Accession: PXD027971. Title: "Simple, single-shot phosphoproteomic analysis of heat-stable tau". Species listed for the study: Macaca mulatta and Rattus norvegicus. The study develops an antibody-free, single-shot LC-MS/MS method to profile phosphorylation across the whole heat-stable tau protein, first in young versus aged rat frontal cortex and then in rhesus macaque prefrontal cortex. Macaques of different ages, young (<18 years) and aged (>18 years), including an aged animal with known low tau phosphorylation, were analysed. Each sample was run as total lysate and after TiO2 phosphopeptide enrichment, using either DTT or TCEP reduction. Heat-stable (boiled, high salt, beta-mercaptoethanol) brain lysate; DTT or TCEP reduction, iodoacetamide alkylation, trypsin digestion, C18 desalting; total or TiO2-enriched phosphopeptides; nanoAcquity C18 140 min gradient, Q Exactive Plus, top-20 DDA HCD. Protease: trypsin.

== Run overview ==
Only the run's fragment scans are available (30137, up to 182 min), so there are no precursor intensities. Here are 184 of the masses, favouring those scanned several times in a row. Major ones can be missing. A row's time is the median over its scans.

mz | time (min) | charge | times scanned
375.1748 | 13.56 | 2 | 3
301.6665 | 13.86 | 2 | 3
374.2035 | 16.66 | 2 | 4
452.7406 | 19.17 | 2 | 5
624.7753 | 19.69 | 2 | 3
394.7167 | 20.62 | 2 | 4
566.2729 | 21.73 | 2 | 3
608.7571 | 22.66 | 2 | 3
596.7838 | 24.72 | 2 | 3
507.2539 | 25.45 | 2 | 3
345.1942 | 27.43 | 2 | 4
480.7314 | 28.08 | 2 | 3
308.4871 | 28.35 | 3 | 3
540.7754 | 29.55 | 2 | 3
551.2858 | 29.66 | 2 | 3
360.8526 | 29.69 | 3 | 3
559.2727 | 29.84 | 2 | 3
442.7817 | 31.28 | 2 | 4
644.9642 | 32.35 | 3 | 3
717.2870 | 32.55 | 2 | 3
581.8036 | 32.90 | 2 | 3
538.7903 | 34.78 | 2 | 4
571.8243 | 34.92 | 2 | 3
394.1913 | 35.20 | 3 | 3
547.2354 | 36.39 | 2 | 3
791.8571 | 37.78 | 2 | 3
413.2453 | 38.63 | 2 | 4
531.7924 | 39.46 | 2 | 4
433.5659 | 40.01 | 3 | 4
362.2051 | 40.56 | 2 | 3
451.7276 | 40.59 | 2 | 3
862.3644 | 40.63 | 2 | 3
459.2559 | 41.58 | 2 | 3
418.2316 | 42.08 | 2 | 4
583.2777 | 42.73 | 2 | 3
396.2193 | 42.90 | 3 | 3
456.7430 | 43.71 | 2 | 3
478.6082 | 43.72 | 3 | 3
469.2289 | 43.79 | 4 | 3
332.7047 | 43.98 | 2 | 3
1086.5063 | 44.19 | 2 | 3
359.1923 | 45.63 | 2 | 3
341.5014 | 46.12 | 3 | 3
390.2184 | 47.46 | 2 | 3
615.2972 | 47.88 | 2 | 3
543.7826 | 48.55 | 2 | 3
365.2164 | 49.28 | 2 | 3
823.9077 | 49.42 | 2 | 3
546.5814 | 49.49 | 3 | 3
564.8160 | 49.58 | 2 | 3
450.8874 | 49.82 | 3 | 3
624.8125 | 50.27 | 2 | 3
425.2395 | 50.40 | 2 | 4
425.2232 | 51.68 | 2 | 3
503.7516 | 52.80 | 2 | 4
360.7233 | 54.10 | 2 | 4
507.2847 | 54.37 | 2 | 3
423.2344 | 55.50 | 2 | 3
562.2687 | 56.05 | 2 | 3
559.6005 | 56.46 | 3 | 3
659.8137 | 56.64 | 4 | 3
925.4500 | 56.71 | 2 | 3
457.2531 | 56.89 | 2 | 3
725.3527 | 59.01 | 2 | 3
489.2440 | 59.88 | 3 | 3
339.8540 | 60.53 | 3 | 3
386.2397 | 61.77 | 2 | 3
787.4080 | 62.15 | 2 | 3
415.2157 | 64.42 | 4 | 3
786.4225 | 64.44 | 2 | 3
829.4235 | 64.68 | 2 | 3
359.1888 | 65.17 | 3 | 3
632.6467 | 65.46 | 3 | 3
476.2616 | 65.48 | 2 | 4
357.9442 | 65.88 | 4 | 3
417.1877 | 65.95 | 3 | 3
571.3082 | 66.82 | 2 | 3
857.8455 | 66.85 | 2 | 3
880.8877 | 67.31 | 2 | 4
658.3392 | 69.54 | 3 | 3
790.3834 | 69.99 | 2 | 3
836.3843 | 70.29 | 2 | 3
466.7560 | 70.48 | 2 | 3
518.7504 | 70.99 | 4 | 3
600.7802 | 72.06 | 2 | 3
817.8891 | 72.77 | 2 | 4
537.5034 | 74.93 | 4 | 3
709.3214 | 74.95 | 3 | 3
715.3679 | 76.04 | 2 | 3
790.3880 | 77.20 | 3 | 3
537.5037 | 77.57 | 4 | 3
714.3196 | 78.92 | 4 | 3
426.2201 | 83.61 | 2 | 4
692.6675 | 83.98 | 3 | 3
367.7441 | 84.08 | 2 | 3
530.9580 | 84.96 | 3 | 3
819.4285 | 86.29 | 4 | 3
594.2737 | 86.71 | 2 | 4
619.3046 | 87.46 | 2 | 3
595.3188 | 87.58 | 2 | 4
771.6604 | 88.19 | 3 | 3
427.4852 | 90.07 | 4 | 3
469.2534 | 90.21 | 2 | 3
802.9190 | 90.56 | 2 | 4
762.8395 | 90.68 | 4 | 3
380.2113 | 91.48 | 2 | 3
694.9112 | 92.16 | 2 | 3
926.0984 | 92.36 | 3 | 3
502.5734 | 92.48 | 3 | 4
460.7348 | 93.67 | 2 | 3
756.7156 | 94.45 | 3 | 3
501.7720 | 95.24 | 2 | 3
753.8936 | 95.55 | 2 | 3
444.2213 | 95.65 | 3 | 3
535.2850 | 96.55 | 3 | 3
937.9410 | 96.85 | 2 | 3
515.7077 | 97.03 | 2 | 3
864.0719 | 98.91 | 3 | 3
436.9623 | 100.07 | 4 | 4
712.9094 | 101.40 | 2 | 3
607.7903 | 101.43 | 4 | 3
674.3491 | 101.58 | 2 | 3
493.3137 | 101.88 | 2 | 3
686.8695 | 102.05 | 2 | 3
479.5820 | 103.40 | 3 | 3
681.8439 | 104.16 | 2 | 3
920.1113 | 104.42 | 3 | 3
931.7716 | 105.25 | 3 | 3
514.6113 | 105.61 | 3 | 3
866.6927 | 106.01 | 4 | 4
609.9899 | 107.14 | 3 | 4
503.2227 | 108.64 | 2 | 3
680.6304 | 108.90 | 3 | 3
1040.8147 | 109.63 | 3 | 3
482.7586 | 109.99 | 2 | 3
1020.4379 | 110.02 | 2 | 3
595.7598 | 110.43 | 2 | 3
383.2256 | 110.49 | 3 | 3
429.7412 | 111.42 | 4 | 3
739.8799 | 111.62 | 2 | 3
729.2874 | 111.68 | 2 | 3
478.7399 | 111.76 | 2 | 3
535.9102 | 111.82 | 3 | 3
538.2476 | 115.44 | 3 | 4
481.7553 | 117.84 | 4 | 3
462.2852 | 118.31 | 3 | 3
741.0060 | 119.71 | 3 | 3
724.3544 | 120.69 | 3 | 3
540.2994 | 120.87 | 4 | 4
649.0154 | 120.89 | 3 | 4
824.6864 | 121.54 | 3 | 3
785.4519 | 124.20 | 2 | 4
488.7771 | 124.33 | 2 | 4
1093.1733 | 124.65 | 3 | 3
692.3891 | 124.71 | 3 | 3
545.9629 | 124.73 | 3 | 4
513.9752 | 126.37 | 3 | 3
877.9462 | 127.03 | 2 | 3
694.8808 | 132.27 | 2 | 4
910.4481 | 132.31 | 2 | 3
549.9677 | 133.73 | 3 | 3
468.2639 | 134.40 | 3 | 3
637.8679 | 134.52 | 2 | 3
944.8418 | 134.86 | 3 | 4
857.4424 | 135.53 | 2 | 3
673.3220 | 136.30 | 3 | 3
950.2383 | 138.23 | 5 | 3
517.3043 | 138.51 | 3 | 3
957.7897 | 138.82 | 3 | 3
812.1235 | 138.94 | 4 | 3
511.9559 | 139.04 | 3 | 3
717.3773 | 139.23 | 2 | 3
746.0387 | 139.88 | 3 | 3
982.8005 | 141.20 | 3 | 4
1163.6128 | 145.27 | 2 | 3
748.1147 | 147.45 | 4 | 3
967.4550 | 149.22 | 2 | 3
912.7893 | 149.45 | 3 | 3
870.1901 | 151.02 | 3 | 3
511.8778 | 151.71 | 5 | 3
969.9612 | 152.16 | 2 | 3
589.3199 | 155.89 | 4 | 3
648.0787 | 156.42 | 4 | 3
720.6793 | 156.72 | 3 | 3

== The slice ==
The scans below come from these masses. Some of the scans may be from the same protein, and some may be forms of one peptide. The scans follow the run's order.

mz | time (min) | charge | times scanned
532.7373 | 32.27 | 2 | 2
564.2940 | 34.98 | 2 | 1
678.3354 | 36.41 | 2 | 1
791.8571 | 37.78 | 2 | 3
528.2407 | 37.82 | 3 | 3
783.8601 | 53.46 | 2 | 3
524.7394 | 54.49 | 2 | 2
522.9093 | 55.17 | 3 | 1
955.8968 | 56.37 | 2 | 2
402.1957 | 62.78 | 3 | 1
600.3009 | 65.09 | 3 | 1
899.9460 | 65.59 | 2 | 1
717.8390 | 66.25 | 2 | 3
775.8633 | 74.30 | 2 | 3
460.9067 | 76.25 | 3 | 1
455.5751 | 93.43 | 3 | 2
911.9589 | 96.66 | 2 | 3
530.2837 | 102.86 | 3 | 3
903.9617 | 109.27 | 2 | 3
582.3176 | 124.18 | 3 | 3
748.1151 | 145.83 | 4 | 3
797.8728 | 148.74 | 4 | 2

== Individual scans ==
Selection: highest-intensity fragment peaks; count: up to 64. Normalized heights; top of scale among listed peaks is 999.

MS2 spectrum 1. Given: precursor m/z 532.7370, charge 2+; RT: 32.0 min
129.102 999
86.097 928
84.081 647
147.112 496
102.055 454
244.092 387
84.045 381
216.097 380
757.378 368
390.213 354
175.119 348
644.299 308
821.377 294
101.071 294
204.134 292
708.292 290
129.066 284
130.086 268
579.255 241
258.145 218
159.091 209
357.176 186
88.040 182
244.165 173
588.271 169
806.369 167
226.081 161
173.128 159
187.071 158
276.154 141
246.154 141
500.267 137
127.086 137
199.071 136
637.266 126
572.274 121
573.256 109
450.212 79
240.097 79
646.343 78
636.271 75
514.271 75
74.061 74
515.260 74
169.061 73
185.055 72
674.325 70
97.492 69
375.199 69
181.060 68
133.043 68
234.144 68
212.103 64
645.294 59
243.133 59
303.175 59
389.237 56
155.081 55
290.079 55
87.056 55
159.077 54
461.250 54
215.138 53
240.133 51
Candidate: NELEEM(ox)QR
P(correct): 99%
From: Synaptosomal-associated protein 25 (SNAP25, P60877)
Interpreted peaks: imm. E-H2O 84.045; imm. L/I 86.097; a1 87.056; imm. Q 101.071; imm. E 102.055; y1 175.119; a2 216.097; b2-H2O 226.081; b2 244.092; y2 303.175; b3 357.176; y3 450.212; y4 579.255; y5-CH4SO 644.299; y5 708.292; y6-CH4SO 757.378; y6 821.377

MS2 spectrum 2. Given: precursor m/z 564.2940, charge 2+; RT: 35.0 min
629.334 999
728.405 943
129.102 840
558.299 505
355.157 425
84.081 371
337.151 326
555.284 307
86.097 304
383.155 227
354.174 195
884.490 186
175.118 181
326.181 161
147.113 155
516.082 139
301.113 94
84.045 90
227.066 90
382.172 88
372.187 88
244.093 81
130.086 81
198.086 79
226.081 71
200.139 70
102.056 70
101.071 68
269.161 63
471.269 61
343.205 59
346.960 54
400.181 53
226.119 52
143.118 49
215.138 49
Candidate: QDGVVASQPAR
P(correct): 99%
From: Synaptosomal-associated protein 25 (SNAP25, P60877)
Interpreted peaks: imm. Q-NH3 84.045; a1 101.071; y1 175.118; b2-H2O 226.081; internal QP 226.119; b2-NH3 227.066; b2 244.093; b3 301.113; y3-NH3 326.181; y3 343.205; a4 372.187; b4-H2O 382.172; b4-NH3 383.155; b4 400.181; y4 471.269; precursor-H2O++ 555.284; y5 558.299; y6 629.334; y7 728.405; y9 884.490

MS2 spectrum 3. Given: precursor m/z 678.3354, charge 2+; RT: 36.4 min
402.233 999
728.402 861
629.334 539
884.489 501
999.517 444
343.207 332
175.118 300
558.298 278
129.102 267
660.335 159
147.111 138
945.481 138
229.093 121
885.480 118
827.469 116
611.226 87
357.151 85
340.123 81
Compared with scan 2, the neutral mass is about 228.08 Da heavier. The peaks in common include scan 2's y1, y3, y5, y6, y7 and y9.
Candidate: NNQDGVVASQPAR
P(correct): 99%
From: Synaptosomal-associated protein 25 (SNAP25, P60877)
Interpreted peaks: y1 175.118; b2 229.093; b3-NH3 340.123; y3 343.207; b3 357.151; y5 558.298; y6 629.334; y7 728.402; y8 827.469; y9 884.489; y10 999.517

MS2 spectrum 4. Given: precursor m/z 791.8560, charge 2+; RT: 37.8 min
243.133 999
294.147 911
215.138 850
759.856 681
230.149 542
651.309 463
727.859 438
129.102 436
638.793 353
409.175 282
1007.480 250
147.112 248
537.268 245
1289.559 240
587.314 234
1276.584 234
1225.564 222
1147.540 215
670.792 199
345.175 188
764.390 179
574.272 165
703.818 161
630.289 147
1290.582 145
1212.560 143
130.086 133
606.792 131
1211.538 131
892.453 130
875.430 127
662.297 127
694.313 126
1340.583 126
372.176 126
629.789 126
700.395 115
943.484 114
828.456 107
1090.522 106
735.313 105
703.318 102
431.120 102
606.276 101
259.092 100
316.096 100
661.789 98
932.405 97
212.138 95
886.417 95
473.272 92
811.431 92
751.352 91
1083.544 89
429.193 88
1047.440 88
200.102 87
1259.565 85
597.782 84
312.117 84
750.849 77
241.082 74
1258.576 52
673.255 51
Candidate: IEEGM(ox)DQINKDM(ox)K
P(correct): 99%
From: Synaptosomal-associated protein 25 (SNAP25, P60877)
Interpreted peaks: y1-H2O 129.102; y1-NH3 130.086; y1 147.112; a2 215.138; y2-CH4SO 230.149; internal EE-H2O 241.082; b2 243.133; internal EE 259.092; y2 294.147; y3-CH4SO 345.175; b3 372.176; y3 409.175; b4 429.193; y4-CH4SO 473.272; y4 537.268; y10-CH4SO++ 574.272; y5-CH4SO 587.314; y10++ 606.276; y11-CH4SO++ 638.793; y5 651.309; y11-H2O++ 661.789; y11++ 670.792; b6-H2O 673.255; y6-CH4SO 700.395; y12-CH4SO++ 703.318; y12-CH4SO++ isotope 703.818; y12++ 735.313; precursor-CH4SO++ 759.856; y6 764.390; y7-CH4SO 828.456; y7-NH3 875.430; y7 892.453; b8 932.405; y8-CH4SO 943.484; y8 1007.480; y9-CH4SO 1090.522; y10-CH4SO 1147.540; y10 1211.538; b11-CH4SO 1225.564; y11-CH4SO 1276.584; b11 1289.559; y11 1340.583

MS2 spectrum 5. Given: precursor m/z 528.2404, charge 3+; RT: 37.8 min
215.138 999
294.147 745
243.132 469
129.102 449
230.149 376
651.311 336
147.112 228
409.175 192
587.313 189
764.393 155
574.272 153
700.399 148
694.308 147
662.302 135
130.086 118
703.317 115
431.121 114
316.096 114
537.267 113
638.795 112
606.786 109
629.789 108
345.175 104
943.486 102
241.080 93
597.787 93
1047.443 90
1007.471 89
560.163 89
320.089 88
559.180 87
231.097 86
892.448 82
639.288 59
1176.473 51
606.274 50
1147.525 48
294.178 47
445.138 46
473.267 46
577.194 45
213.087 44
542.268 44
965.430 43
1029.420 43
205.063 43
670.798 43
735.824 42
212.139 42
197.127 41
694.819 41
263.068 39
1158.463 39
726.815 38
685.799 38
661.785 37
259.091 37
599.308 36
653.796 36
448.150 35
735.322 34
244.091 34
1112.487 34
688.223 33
Same neutral mass as scan 4, at another charge and at about the same time. Shared peaks include scan 4's y4, y5, y6, y7, y8, y10++, y11++ and y12++.
Candidate: IEEGM(ox)DQINKDM(ox)K
P(correct): 99%
From: Synaptosomal-associated protein 25 (SNAP25, P60877)
Interpreted peaks: y1-H2O 129.102; y1-NH3 130.086; y1 147.112; internal GM(ox) 205.063; a2 215.138; y2-CH4SO 230.149; internal EE-CO 231.097; internal EE-H2O 241.080; b2 243.132; internal DQ 244.091; internal EE 259.091; internal M(ox)D 263.068; y2 294.147; internal GM(ox)D 320.089; y3-CH4SO 345.175; y3 409.175; internal GM(ox)DQ 448.150; y4-CH4SO 473.267; y4 537.267; y10-CH4SO++ 574.272; y5-CH4SO 587.313; y10++ 606.274; y11-CH4SO++ 638.795; y5 651.311; y11-H2O++ 661.785; y11++ 670.798; y6-CH4SO 700.399; y12-CH4SO++ 703.317; y12++ 735.322; y12++ isotope 735.824; y6 764.393; y7 892.448; y8-CH4SO 943.486; y8 1007.471; b9-NH3 1029.420

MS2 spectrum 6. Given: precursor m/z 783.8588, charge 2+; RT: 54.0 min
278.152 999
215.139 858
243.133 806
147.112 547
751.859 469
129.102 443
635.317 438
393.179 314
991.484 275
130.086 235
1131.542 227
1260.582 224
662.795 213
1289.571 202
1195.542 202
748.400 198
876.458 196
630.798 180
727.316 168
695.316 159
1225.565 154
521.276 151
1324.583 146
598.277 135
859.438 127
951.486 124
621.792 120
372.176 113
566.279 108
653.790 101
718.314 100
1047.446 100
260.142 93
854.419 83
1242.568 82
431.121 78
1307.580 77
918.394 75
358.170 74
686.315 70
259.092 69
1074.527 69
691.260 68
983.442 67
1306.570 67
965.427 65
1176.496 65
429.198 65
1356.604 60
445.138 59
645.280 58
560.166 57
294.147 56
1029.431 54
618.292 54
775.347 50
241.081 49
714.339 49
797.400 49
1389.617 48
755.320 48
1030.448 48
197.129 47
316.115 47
Against scan 4, this peptide measures about 15.99 Da lighter. Shared peaks include that scan's b2, b3, b4, b11 and y1. Shifted by that mass: scan 4's y2 to 278.152, y3 to 393.179, y4 to 521.276, y5 to 635.317, y6 to 748.400.
Candidate: IEEGM(ox)DQINKDMK
P(correct): 99%
From: Synaptosomal-associated protein 25 (SNAP25, P60877)
Interpreted peaks: y1-H2O 129.102; y1-NH3 130.086; y1 147.112; a2 215.139; internal EE-H2O 241.081; b2 243.133; internal EE 259.092; y2-H2O 260.142; y2 278.152; internal EEG 316.115; internal NKD 358.170; b3 372.176; y3 393.179; b4 429.198; y4 521.276; y10-CH4SO++ 566.279; y10++ 598.277; y5-NH3 618.292; y11-CH4SO++ 630.798; y5 635.317; b11++ 645.280; y11-H2O++ 653.790; y11++ 662.795; b6 691.260; y12-CH4SO++ 695.316; y12-H2O++ 718.314; y12++ 727.316; y6 748.400; precursor-CH4SO++ 751.859; b7-CH4SO 755.320; precursor-NH3++ 775.347; y7-NH3 859.438; y7 876.458; y8 991.484; y9-CH4SO 1074.527; y10-CH4SO 1131.542; y10 1195.542; b11-CH4SO 1225.565; y11-CH4SO 1260.582; b11 1289.571; y11-H2O 1306.570; y11-H2O isotope 1307.580; y11 1324.583; b12-CH4SO 1356.604

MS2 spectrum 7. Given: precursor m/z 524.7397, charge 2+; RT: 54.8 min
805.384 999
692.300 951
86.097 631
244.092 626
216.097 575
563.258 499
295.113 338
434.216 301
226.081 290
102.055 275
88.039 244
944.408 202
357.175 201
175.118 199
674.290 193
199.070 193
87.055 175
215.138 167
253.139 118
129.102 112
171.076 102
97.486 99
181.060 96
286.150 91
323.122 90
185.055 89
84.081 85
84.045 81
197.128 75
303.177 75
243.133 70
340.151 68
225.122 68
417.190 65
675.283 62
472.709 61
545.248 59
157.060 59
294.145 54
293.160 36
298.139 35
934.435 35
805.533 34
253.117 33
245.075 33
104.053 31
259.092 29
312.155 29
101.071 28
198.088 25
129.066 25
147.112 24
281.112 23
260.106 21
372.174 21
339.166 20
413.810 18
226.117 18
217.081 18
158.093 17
Against scan 1, the neutral mass is about 15.99 Da lighter. Recurring here: that scan's b2, b3, y1 and y2. Shifted by that mass: that scan's y3 to 434.216, y4 to 563.258, y5 to 692.300, y6 to 805.384.
Candidate: NELEEMQR
P(correct): 99%
From: Synaptosomal-associated protein 25 (SNAP25, P60877)
Interpreted peaks: imm. E-H2O 84.045; imm. L/I 86.097; a1 87.055; imm. Q 101.071; imm. E 102.055; imm. M 104.053; y1-NH3 158.093; y1 175.118; internal EL-CO 215.138; a2 216.097; internal EL-H2O 225.122; b2-H2O 226.081; internal EL 243.133; b2 244.092; internal EE 259.092; internal MQ 260.106; y2-NH3 286.150; y2 303.177; b3-H2O 339.166; b3-NH3 340.151; b3 357.175; internal ELE 372.174; y3-NH3 417.190; y3 434.216; y4-H2O 545.248; y4 563.258; y5-H2O 674.290; y5 692.300; y6 805.384

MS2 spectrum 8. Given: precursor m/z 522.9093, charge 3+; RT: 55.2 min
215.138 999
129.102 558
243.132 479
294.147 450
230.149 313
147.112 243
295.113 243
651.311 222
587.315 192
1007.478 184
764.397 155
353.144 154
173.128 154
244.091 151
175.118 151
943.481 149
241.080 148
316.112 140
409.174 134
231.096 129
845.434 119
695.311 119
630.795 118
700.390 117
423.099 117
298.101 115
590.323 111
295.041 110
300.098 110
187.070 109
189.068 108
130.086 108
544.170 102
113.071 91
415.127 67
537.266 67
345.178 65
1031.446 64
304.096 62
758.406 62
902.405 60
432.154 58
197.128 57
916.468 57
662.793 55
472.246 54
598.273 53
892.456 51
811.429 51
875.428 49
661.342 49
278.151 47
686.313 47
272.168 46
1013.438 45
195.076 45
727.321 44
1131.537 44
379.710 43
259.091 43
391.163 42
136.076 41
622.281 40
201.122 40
The same neutral mass as scan 6, at another charge. A modification may sit on another residue here, which would move the fragments between the two sites. Shared peaks include scan 6's b2, y1, y10++, y11++ and y12++.
Candidate: IEEGMDQINKDM(ox)K
P(correct): 99%
From: Synaptosomal-associated protein 25 (SNAP25, P60877)
Interpreted peaks: y1-H2O 129.102; y1-NH3 130.086; y1 147.112; internal EG 187.070; internal GM 189.068; a2 215.138; y2-CH4SO 230.149; internal EE-CO 231.096; internal EE-H2O 241.080; b2 243.132; internal DQ 244.091; internal EE 259.091; y2 294.147; internal EEG-H2O 298.101; internal GMD 304.096; internal EEG 316.112; y3-CH4SO 345.178; y3-H2O 391.163; y3 409.174; internal GMDQ 432.154; y4 537.266; y5-CH4SO 587.315; y10++ 598.273; y11-CH4SO++ 630.795; y5 651.311; y11++ 662.793; y12++ 727.321; y6 764.397; y7-NH3 875.428; y7 892.456; y8-CH4SO 943.481; y8 1007.478; y10-CH4SO 1131.537

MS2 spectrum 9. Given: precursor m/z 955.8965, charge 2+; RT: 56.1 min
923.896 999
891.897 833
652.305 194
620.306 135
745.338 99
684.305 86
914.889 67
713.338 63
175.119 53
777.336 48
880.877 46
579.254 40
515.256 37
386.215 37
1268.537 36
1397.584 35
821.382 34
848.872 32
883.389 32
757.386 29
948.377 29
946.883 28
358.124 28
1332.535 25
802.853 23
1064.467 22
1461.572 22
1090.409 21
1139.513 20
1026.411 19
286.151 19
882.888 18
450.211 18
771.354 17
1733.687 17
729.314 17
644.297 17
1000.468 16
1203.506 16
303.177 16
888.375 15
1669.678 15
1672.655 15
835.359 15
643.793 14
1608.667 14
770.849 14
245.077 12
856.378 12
Compared with scan 1, this peptide measures about 846.32 Da heavier. Shared peaks include that scan's y1, y2, y3, y4 and y6. Shifted by that mass: scan 1's b2 to 1090.409 (b9 here).
Candidate: (ac)-AEDADM(ox)RNELEEM(ox)QR
P(correct): 90%
From: Synaptosomal-associated protein 25 (SNAP25, P60877)
Interpreted peaks: y1 175.119; y2-NH3 286.151; y2 303.177; b3 358.124; y3-CH4SO 386.215; y3 450.211; y4-CH4SO 515.256; y4 579.254; y5-CH4SO 644.297; y10-CH4SO++ 652.305; y10++ 684.305; y12-CH4SO++ 745.338; y6-CH4SO 757.386; y12++ 777.336; y6 821.382; precursor-CH4SO++ 923.896; precursor-H2O++ 946.883; y8-CH4SO 1000.468; b9-CH4SO 1026.411; y8 1064.467; b9 1090.409; b11-CH4SO 1268.537; b11 1332.535; b12-CH4SO 1397.584; b12 1461.572

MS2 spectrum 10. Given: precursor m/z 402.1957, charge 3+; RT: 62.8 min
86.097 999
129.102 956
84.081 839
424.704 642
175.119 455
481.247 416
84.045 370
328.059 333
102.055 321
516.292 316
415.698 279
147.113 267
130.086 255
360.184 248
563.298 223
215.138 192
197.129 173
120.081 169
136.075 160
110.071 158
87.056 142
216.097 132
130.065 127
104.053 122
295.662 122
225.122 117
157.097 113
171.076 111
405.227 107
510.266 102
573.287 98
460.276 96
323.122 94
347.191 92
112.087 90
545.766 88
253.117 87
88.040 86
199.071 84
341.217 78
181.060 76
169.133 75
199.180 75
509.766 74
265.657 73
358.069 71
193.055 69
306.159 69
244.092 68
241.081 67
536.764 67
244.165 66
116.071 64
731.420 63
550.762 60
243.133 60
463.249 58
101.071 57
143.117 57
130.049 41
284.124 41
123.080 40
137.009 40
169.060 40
Candidate: NELEEMQRR
P(correct): 99%
From: Synaptosomal-associated protein 25 (SNAP25, P60877)
Interpreted peaks: imm. E-H2O 84.045; imm. L/I 86.097; a1 87.056; imm. Q 101.071; imm. E 102.055; imm. M 104.053; imm. R-NH3 112.087; y1 175.119; a2 216.097; b2 244.092; y4++ 295.662; y5++ 360.184; y6-H2O++ 415.698; y6++ 424.704; y7++ 481.247; y8-H2O++ 536.764; y8++ 545.766; y4-NH3 573.287

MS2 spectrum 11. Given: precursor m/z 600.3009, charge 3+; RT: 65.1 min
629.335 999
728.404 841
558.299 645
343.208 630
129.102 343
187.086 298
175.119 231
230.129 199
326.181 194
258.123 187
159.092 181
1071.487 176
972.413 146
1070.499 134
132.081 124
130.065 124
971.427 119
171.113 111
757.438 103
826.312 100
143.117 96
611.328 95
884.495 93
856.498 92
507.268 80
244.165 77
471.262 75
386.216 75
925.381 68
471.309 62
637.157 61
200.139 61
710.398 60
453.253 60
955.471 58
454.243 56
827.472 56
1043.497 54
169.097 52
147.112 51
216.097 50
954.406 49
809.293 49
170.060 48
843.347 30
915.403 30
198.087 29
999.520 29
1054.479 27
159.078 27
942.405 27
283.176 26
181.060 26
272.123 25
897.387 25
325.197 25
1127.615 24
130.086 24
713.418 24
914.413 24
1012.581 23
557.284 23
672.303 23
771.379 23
Relative to scan 3, this peptide measures about 443.22 Da heavier. The peaks in common include scan 3's y1, y3, y5, y6, y7, y8, y9 and y10. Moved by the same mass: scan 3's b2 to 672.303 (b6 here).
Candidate: KAWGNN(deam)QDGVVASQPAR
P(correct): 80%
Not ruled out: KAWGN(deam)NQDGVVASQPAR (prob. 5%); KAWGNNQ(deam)DGVVASQPAR (prob. 5%)
From: Synaptosomal-associated protein 25 (SNAP25, P60877)
Interpreted peaks under the best match: internal VA-CO 143.117; internal AS 159.078; imm. W 159.092; internal PA 169.097; internal VA 171.113; y1 175.119; internal SQ-H2O 198.087; b2 200.139; internal SQ 216.097; internal AW-CO 230.129; internal AW 258.123; internal DGV 272.123; y3-H2O 325.197; y3-NH3 326.181; y3 343.208; b3 386.216; y4-H2O 453.253; y4-NH3 454.243; y4 471.262; b5 557.284; y5 558.299; y6-H2O 611.328; y6 629.335; b6 672.303; y7-H2O 710.398; y7 728.404; y8 827.472; y9 884.495; b8-H2O 897.387; b8 915.403; b9-H2O 954.406; b9 972.413; y10 999.520; b10 1071.487

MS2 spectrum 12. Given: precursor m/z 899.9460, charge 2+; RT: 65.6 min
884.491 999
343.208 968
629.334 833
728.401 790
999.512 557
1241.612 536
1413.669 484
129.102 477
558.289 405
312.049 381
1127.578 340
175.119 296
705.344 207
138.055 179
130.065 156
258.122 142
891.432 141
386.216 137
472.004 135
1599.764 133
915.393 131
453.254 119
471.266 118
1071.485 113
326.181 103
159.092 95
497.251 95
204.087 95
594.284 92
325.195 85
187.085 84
Relative to scan 3, the neutral mass is about 443.22 Da heavier. Shared peaks include that scan's y1, y3, y6, y7, y9 and y10.
Candidate: KAWGN(deam)NQDGVVASQPAR
P(correct): 80%
Not ruled out: KAWGNN(deam)QDGVVASQPAR (prob. 15%)
From: Synaptosomal-associated protein 25 (SNAP25, P60877)
Interpreted peaks under the best match: imm. W 159.092; y1 175.119; internal AW 258.122; y3-H2O 325.195; y3-NH3 326.181; y3 343.208; b3 386.216; y4-H2O 453.254; y4 471.266; y6 629.334; y7 728.401; y9 884.491; precursor-NH3++ 891.432; b8 915.393; y10 999.512; b10 1071.485; y11 1127.578; y14 1413.669

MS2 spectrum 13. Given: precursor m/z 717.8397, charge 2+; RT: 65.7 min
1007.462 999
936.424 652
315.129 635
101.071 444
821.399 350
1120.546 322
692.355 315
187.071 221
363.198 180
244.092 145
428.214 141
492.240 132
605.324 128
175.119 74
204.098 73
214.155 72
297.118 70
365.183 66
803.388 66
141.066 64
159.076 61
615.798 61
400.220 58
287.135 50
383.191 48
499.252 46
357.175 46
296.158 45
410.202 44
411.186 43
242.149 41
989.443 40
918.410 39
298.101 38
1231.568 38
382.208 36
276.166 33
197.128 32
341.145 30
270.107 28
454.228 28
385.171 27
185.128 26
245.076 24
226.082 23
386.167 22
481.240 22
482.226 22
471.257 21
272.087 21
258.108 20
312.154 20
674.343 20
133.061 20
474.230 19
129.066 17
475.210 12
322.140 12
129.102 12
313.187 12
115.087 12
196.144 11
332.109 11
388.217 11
Candidate: ADQLADESLESTR
P(correct): 99%
From: Synaptosomal-associated protein 25 (SNAP25, P60877)
Interpreted peaks: imm. Q 101.071; a2 159.076; y1 175.119; internal LA 185.128; b2 187.071; internal QL-CO 214.155; internal QL 242.149; internal DQ 244.092; internal DE 245.076; y2 276.166; a3 287.135; b3-H2O 297.118; b3-NH3 298.101; internal QLA 313.187; b3 315.129; internal DES 332.109; internal DQL 357.175; y3 363.198; a4 400.220; b4-H2O 410.202; b4-NH3 411.186; b4 428.214; a5 471.257; y4-H2O 474.230; y4-NH3 475.210; b5-H2O 481.240; b5-NH3 482.226; y4 492.240; b5 499.252; y5 605.324; y11-H2O++ 615.798; y6-H2O 674.343; y6 692.355; y7-H2O 803.388; y7 821.399; y8-H2O 918.410; y8 936.424; y9-H2O 989.443; y9 1007.462; y10 1120.546; y11-NH3 1231.568

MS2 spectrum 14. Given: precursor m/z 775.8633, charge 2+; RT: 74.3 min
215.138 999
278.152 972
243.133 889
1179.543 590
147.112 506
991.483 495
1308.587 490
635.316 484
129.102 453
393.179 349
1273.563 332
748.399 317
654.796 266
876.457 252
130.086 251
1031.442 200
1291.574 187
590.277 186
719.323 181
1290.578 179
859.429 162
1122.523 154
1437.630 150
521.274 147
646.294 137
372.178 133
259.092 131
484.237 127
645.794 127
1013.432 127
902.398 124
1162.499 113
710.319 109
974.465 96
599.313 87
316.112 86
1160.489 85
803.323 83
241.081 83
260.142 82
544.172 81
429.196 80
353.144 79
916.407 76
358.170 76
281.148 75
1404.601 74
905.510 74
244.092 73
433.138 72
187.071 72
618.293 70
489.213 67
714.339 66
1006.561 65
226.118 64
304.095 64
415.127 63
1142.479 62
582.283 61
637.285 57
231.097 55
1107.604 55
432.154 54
Against scan 6, the neutral mass is about 15.99 Da lighter. Shared peaks include that scan's y1, y2, y3, y4, y5, y6, y7 and y8. Shifted by that mass, divided by the ion's charge: that scan's b11 to 1273.563, b11++ to 637.285, y10 to 1179.543, y10++ to 590.277, y11 to 1308.587.
Candidate: IEEGMDQINKDMK
P(correct): 99%
From: Synaptosomal-associated protein 25 (SNAP25, P60877)
Interpreted peaks: y1-H2O 129.102; y1-NH3 130.086; y1 147.112; internal EG 187.071; a2 215.138; internal EE-CO 231.097; internal EE-H2O 241.081; b2 243.133; internal DQ 244.092; internal EE 259.092; y2-H2O 260.142; y2 278.152; internal GMD 304.095; internal EEG 316.112; internal NKD 358.170; b3 372.178; y3 393.179; b4 429.196; internal GMDQ 432.154; internal EGMD 433.138; internal NKDM 489.213; y4 521.274; y10++ 590.277; y5-NH3 618.293; y5 635.316; b11++ 637.285; y11-H2O++ 645.794; y11-H2O++ isotope 646.294; y11++ 654.796; y12-H2O++ 710.319; y12++ 719.323; y6 748.399; b7 803.323; y7-NH3 859.429; y7 876.457; b8 916.407; y8-NH3 974.465; y8 991.483; y9 1122.523; y10 1179.543; b11 1273.563; y11-H2O 1290.578; y11-H2O isotope 1291.574; y11 1308.587; b12 1404.601; y12 1437.630

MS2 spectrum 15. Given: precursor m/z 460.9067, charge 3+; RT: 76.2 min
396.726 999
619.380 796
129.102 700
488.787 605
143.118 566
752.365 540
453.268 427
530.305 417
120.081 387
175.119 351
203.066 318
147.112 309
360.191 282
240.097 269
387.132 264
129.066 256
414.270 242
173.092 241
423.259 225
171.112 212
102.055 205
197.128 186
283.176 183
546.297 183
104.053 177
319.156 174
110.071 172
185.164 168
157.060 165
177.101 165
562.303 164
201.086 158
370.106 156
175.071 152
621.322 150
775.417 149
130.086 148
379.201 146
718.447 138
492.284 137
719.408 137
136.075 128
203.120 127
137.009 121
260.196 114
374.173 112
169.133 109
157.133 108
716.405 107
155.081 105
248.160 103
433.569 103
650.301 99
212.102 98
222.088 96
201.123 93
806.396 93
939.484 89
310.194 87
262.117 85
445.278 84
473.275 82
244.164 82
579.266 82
Candidate: EQM(ox)AISGGFIRR
P(correct): 90%
From: Synaptosomal-associated protein 25 (SNAP25, P60877)
Interpreted peaks: a1 102.055; imm. M 104.053; imm. F 120.081; y1 175.119; b2-H2O 240.097; internal GGF 262.117; b3-H2O 387.132; y7++ 396.726; y8++ 453.268; y9++ 488.787; y10-CH4SO++ 530.305; y10++ 562.303; y7-NH3 775.417
Probable second peptide in the scan: AVMEIMTK (2+), giving y1 147.112; b2 171.112; y2 248.160; y3 379.201; y4 492.284; y5 621.322; y6 752.365

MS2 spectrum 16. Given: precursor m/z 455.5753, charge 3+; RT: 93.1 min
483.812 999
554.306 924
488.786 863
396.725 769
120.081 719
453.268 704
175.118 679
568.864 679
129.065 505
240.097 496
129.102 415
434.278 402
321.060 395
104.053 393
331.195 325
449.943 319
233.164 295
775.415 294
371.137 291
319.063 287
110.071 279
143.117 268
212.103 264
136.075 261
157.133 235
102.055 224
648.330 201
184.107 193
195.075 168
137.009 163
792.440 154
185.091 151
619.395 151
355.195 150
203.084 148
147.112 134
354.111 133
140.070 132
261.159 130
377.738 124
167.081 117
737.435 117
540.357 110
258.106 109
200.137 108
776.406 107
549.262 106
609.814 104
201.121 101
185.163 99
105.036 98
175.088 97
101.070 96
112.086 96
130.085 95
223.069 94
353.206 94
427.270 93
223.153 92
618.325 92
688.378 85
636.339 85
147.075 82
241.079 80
Relative to scan 15, the neutral mass is about 15.99 Da lighter. The peaks in common include that scan's y1, y7++, y8++ and y9++. Shifted by that mass, divided by the ion's charge: that scan's y10++ to 554.306.
Candidate: EQMAISGGFIRR
P(correct): 99%
From: Synaptosomal-associated protein 25 (SNAP25, P60877)
Interpreted peaks: imm. Q 101.070; a1 102.055; imm. M 104.053; imm. R-NH3 112.086; imm. F 120.081; internal MA-CO 175.088; y1 175.118; internal IS 201.121; internal MA 203.084; internal FI-CO 233.164; b2-H2O 240.097; b2-NH3 241.079; b2 258.106; internal FI 261.159; y6++ 353.206; b3-H2O 371.137; y7++ 396.725; y3-NH3 427.270; y8++ 453.268; y9++ 488.786; y10++ 554.306; y11-NH3++ 609.814; y11++ 618.325; y6-NH3 688.378; y7-NH3 775.415; y7 792.440

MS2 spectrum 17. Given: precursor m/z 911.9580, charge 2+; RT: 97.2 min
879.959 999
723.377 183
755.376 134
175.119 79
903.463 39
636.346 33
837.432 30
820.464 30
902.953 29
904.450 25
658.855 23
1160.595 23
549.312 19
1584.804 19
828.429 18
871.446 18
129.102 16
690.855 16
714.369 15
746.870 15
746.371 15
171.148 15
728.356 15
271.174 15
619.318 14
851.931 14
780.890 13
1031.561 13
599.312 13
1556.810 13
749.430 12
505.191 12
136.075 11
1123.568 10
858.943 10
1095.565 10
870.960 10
Candidate: VVDEREQM(ox)AISGGFIR
P(correct): 99%
From: Synaptosomal-associated protein 25 (SNAP25, P60877)
Interpreted peaks: a2 171.148; y1 175.119; y2-NH3 271.174; y5 549.312; b5 599.312; y6-NH3 619.318; y6 636.346; y12-CH4SO++ 658.855; y12++ 690.855; y13-CH4SO++ 723.377; b6 728.356; y13-H2O++ 746.371; y13-NH3++ 746.870; y7 749.430; y13++ 755.376; y8 820.464; precursor-CH4SO++ 879.959; precursor-H2O++ 902.953; y10-CH4SO 1031.561; y10 1095.565; b10-CH4SO 1123.568; b15-CH4SO 1584.804

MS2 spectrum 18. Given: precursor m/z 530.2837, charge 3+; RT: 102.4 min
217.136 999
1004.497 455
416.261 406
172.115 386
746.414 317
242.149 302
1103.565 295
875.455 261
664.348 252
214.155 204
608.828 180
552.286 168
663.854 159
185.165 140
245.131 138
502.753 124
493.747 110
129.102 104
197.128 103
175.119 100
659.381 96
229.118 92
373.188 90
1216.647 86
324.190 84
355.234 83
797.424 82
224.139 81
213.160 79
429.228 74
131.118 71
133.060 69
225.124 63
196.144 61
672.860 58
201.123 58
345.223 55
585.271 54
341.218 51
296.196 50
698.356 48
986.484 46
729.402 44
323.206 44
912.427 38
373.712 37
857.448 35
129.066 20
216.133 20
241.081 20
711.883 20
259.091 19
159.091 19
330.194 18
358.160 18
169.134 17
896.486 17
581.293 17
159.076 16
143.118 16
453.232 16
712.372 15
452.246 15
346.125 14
Candidate: MLQLVEESKDAGIR
P(correct): 99%
From: Synaptosomal-associated protein 25 (SNAP25, P60877)
Interpreted peaks: internal AG 129.066; y1 175.119; internal LV-CO 185.165; internal VE-CO 201.123; internal LV 213.160; internal LQ-CO 214.155; internal SK 216.133; a2 217.136; internal VE 229.118; internal EE-H2O 241.081; internal LQ 242.149; b2 245.131; internal EE 259.091; y6++ 330.194; internal QLV 341.218; y3 345.223; internal EES 346.125; internal LQL 355.234; internal VEE 358.160; b3 373.188; y7++ 373.712; y4 416.261; y8-H2O++ 429.228; y9-H2O++ 493.747; y9++ 502.753; y10++ 552.286; y11++ 608.828; y6 659.381; y12-H2O++ 663.854; y12-NH3++ 664.348; y12++ 672.860; y13++ 729.402; y7 746.414; y8-H2O 857.448; y8 875.455; y9-H2O 986.484; y9 1004.497; y10 1103.565; y11 1216.647

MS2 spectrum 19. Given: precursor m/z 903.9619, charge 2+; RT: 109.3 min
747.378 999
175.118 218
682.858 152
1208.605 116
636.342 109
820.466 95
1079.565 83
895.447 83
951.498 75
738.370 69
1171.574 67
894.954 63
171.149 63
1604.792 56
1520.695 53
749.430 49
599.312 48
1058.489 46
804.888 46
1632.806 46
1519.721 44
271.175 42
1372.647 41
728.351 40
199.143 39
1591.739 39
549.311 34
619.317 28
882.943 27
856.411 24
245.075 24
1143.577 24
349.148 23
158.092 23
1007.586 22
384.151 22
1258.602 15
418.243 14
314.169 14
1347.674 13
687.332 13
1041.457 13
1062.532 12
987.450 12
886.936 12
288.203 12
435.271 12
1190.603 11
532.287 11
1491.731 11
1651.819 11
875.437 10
Relative to scan 17, the neutral mass is about 15.99 Da lighter. Recurring here: scan 17's b5, b6, y1, y5, y6, y7 and y8. Moved by the same mass, divided by the ion's charge: scan 17's y10 to 1079.565, y12++ to 682.858, y13++ to 747.378.
Candidate: VVDEREQMAISGGFIR
P(correct): 99%
From: Synaptosomal-associated protein 25 (SNAP25, P60877)
Interpreted peaks: y1-NH3 158.092; a2 171.149; y1 175.118; b2 199.143; internal DE 245.075; y2-NH3 271.175; y2 288.203; b3 314.169; internal SGGF 349.148; y3-NH3 418.243; y3 435.271; y5-NH3 532.287; y5 549.311; b5 599.312; y6-NH3 619.317; y6 636.342; y12++ 682.858; b6 728.351; y13-H2O++ 738.370; y13++ 747.378; y7 749.430; y14++ 804.888; y8 820.466; b7 856.411; precursor-H2O++ 894.954; precursor-NH3++ 895.447; y9 951.498; b8 987.450; b9-NH3 1041.457; b9 1058.489; y10-NH3 1062.532; y10 1079.565; a10 1143.577; b10 1171.574; y11-H2O 1190.603; y11 1208.605; b11 1258.602; y12-NH3 1347.674; b13 1372.647; b14 1519.721; y14-NH3 1591.739; b15 1632.806

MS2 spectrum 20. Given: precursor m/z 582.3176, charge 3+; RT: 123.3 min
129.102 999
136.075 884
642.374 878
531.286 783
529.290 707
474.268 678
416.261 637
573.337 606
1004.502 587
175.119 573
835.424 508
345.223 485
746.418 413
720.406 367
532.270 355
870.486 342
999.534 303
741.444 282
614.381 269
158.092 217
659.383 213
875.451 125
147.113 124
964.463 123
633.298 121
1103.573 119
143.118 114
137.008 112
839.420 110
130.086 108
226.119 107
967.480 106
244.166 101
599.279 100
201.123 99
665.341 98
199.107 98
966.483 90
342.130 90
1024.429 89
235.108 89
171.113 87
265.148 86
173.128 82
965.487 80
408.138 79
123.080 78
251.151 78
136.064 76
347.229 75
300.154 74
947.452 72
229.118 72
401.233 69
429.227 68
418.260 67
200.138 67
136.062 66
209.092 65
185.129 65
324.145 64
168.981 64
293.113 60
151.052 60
Relative to scan 18, this peptide measures about 156.10 Da heavier. Shared peaks include scan 18's y1, y3, y4, y6, y7, y8, y9 and y10. Moved by the same mass: scan 18's b2 to 401.233 (b3 here), b3 to 529.290 (b4 here).
Candidate: RMLQLVEESKDAGIR
P(correct): 99%
From: Synaptosomal-associated protein 25 (SNAP25, P60877)
Interpreted peaks: b2-NH3++ 136.064; internal GI-CO 143.118; y1-NH3 158.092; internal GI 171.113; y1 175.119; b3++ 201.123; internal VE 229.118; b4++ 265.148; y3 345.223; b3 401.233; y4 416.261; y8-H2O++ 429.227; b4 529.290; y5 531.286; a5 614.381; b5 642.374; y6 659.383; b11++ 665.341; y13-H2O++ 720.406; b6 741.444; y7 746.418; b7 870.486; y8 875.451; b8 999.534; y9 1004.502; y10 1103.573

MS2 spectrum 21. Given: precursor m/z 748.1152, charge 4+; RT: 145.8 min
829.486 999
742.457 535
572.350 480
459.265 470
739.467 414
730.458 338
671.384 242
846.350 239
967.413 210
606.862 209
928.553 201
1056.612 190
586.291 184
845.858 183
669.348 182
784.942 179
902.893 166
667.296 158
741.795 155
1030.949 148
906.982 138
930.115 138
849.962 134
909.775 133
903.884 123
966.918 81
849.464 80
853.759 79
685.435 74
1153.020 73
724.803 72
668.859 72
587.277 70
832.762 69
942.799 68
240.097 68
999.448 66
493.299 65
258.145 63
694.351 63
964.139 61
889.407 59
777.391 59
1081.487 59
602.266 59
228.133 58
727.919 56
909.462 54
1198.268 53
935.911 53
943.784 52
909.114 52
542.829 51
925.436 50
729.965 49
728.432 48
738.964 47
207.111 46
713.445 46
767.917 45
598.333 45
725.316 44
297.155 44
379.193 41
Candidate: RVTNDAREN(deam)EM(ox)DENLEQVSGIIGNLR
P(correct): 50%
Not ruled out: RVTN(deam)DARENEM(ox)DENLEQVSGIIGNLR (prob. 35%)
From: Synaptosomal-associated protein 25 (SNAP25, P60877)
Interpreted peaks under the best match: internal NL 228.133; internal SGI 258.145; y4 459.265; y5 572.350; b5 586.291; b15+++ 602.266; b11++ 667.296; y6 685.435; b12++ 724.803; y7 742.457; y8 829.486; b14++ 846.350; b15++ 902.893; b8-NH3 925.436; y9 928.553; b16++ 967.413; y10 1056.612; b20++ 1153.020

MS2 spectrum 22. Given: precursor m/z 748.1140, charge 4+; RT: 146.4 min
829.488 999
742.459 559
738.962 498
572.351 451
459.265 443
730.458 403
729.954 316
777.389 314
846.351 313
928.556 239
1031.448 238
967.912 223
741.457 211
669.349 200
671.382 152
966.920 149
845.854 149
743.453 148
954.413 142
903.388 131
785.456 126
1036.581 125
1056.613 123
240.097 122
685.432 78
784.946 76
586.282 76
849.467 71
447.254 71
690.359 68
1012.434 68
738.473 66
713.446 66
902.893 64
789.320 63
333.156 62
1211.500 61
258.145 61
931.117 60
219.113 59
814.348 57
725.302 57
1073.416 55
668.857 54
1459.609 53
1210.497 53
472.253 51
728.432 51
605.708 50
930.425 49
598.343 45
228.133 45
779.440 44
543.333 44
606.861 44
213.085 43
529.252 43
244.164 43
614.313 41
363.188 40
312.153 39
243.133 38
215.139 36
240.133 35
Candidate: RVTN(deam)DARENEM(ox)DENLEQVSGIIGNLR
P(correct): 70%
Not ruled out: RVTNDAREN(deam)EM(ox)DENLEQVSGIIGNLR (prob. 10%)
From: Synaptosomal-associated protein 25 (SNAP25, P60877)
Interpreted peaks under the best match: internal LE-CO 215.139; internal NL 228.133; internal SGI-H2O 240.133; internal LE 243.133; internal SGI 258.145; y4 459.265; b4 472.253; b9++ 529.252; y5 572.351; y6 685.432; y7 742.459; b13++ 789.320; y8 829.488; b14++ 846.351; b15++ 902.893; b15++ isotope 903.388; y9 928.556; b17++ 1031.448; y10 1056.613

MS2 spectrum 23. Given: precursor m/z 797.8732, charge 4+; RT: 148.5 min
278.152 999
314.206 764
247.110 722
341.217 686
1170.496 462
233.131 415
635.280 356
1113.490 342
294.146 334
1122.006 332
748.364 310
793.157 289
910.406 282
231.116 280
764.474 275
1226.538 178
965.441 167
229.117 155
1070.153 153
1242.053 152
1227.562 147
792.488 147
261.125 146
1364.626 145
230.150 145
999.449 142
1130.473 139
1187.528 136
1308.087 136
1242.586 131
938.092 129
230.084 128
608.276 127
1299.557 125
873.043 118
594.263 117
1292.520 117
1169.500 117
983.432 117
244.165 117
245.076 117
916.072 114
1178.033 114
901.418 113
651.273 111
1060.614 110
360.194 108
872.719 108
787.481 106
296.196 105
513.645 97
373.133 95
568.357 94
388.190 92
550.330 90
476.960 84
Candidate: TLVM(ox)LDEQGEQLDRVEEGMNHINQDMK
P(correct): 90%
From: a variant or close relative of Synaptosomal-associated protein 25 (SNAP25, P60877)
Interpreted peaks: internal LD 229.117; internal DE 245.076; internal VM(ox) 247.110; y4++ 261.125; y2 278.152; b3-H2O 296.196; b3 314.206; internal LVM(ox) 360.194; internal DEQ 373.133; y10++ 594.263; y5 635.280; y6 748.364; y8 999.449; y9-NH3 1113.490; y19++ 1122.006; y10-H2O 1169.500; y10-NH3 1170.496; y10 1187.528; y21-NH3++ 1242.053; b11-H2O 1242.586; y11-NH3 1299.557; y22++ 1308.087; y23++ 1364.626

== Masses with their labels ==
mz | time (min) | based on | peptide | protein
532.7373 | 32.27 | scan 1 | NELEEM(ox)QR | SNAP25
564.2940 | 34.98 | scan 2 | QDGVVASQPAR | SNAP25
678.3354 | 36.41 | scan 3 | NNQDGVVASQPAR | SNAP25
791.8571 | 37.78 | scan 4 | IEEGM(ox)DQINKDM(ox)K | SNAP25
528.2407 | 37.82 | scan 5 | IEEGM(ox)DQINKDM(ox)K | SNAP25
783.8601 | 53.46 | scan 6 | IEEGM(ox)DQINKDMK | SNAP25
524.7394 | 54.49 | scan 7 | NELEEMQR | SNAP25
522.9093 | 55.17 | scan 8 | IEEGMDQINKDM(ox)K | SNAP25
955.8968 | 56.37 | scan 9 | (ac)-AEDADM(ox)RNELEEM(ox)QR | SNAP25
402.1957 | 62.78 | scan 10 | NELEEMQRR | SNAP25
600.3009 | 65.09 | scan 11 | KAWGNN(deam)QDGVVASQPAR (site uncertain) | SNAP25
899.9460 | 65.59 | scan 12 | KAWGN(deam)NQDGVVASQPAR (site uncertain) | SNAP25
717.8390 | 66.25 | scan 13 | ADQLADESLESTR | SNAP25
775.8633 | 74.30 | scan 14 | IEEGMDQINKDMK | SNAP25
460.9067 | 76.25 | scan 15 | EQM(ox)AISGGFIRR | SNAP25
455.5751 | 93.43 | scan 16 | EQMAISGGFIRR | SNAP25
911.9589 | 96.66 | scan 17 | VVDEREQM(ox)AISGGFIR | SNAP25
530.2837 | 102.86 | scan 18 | MLQLVEESKDAGIR | SNAP25
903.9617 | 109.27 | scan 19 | VVDEREQMAISGGFIR | SNAP25
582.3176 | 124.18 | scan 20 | RMLQLVEESKDAGIR | SNAP25
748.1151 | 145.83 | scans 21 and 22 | RVTN(deam)DARENEM(ox)DENLEQVSGIIGNLR (site uncertain) | SNAP25
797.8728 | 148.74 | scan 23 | TLVM(ox)LDEQGEQLDRVEEGMNHINQDMK | a variant or close relative of SNAP25

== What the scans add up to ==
- Scans 1, 2, 3, 4, 5, 6, 7, 8, 9, 10, 11, 12, 13, 14, 15, 16, 17, 18, 19, 20, 21, 22 and 23: 14 peptides of Synaptosomal-associated protein 25 (SNAP25, P60877) or of its close relatives.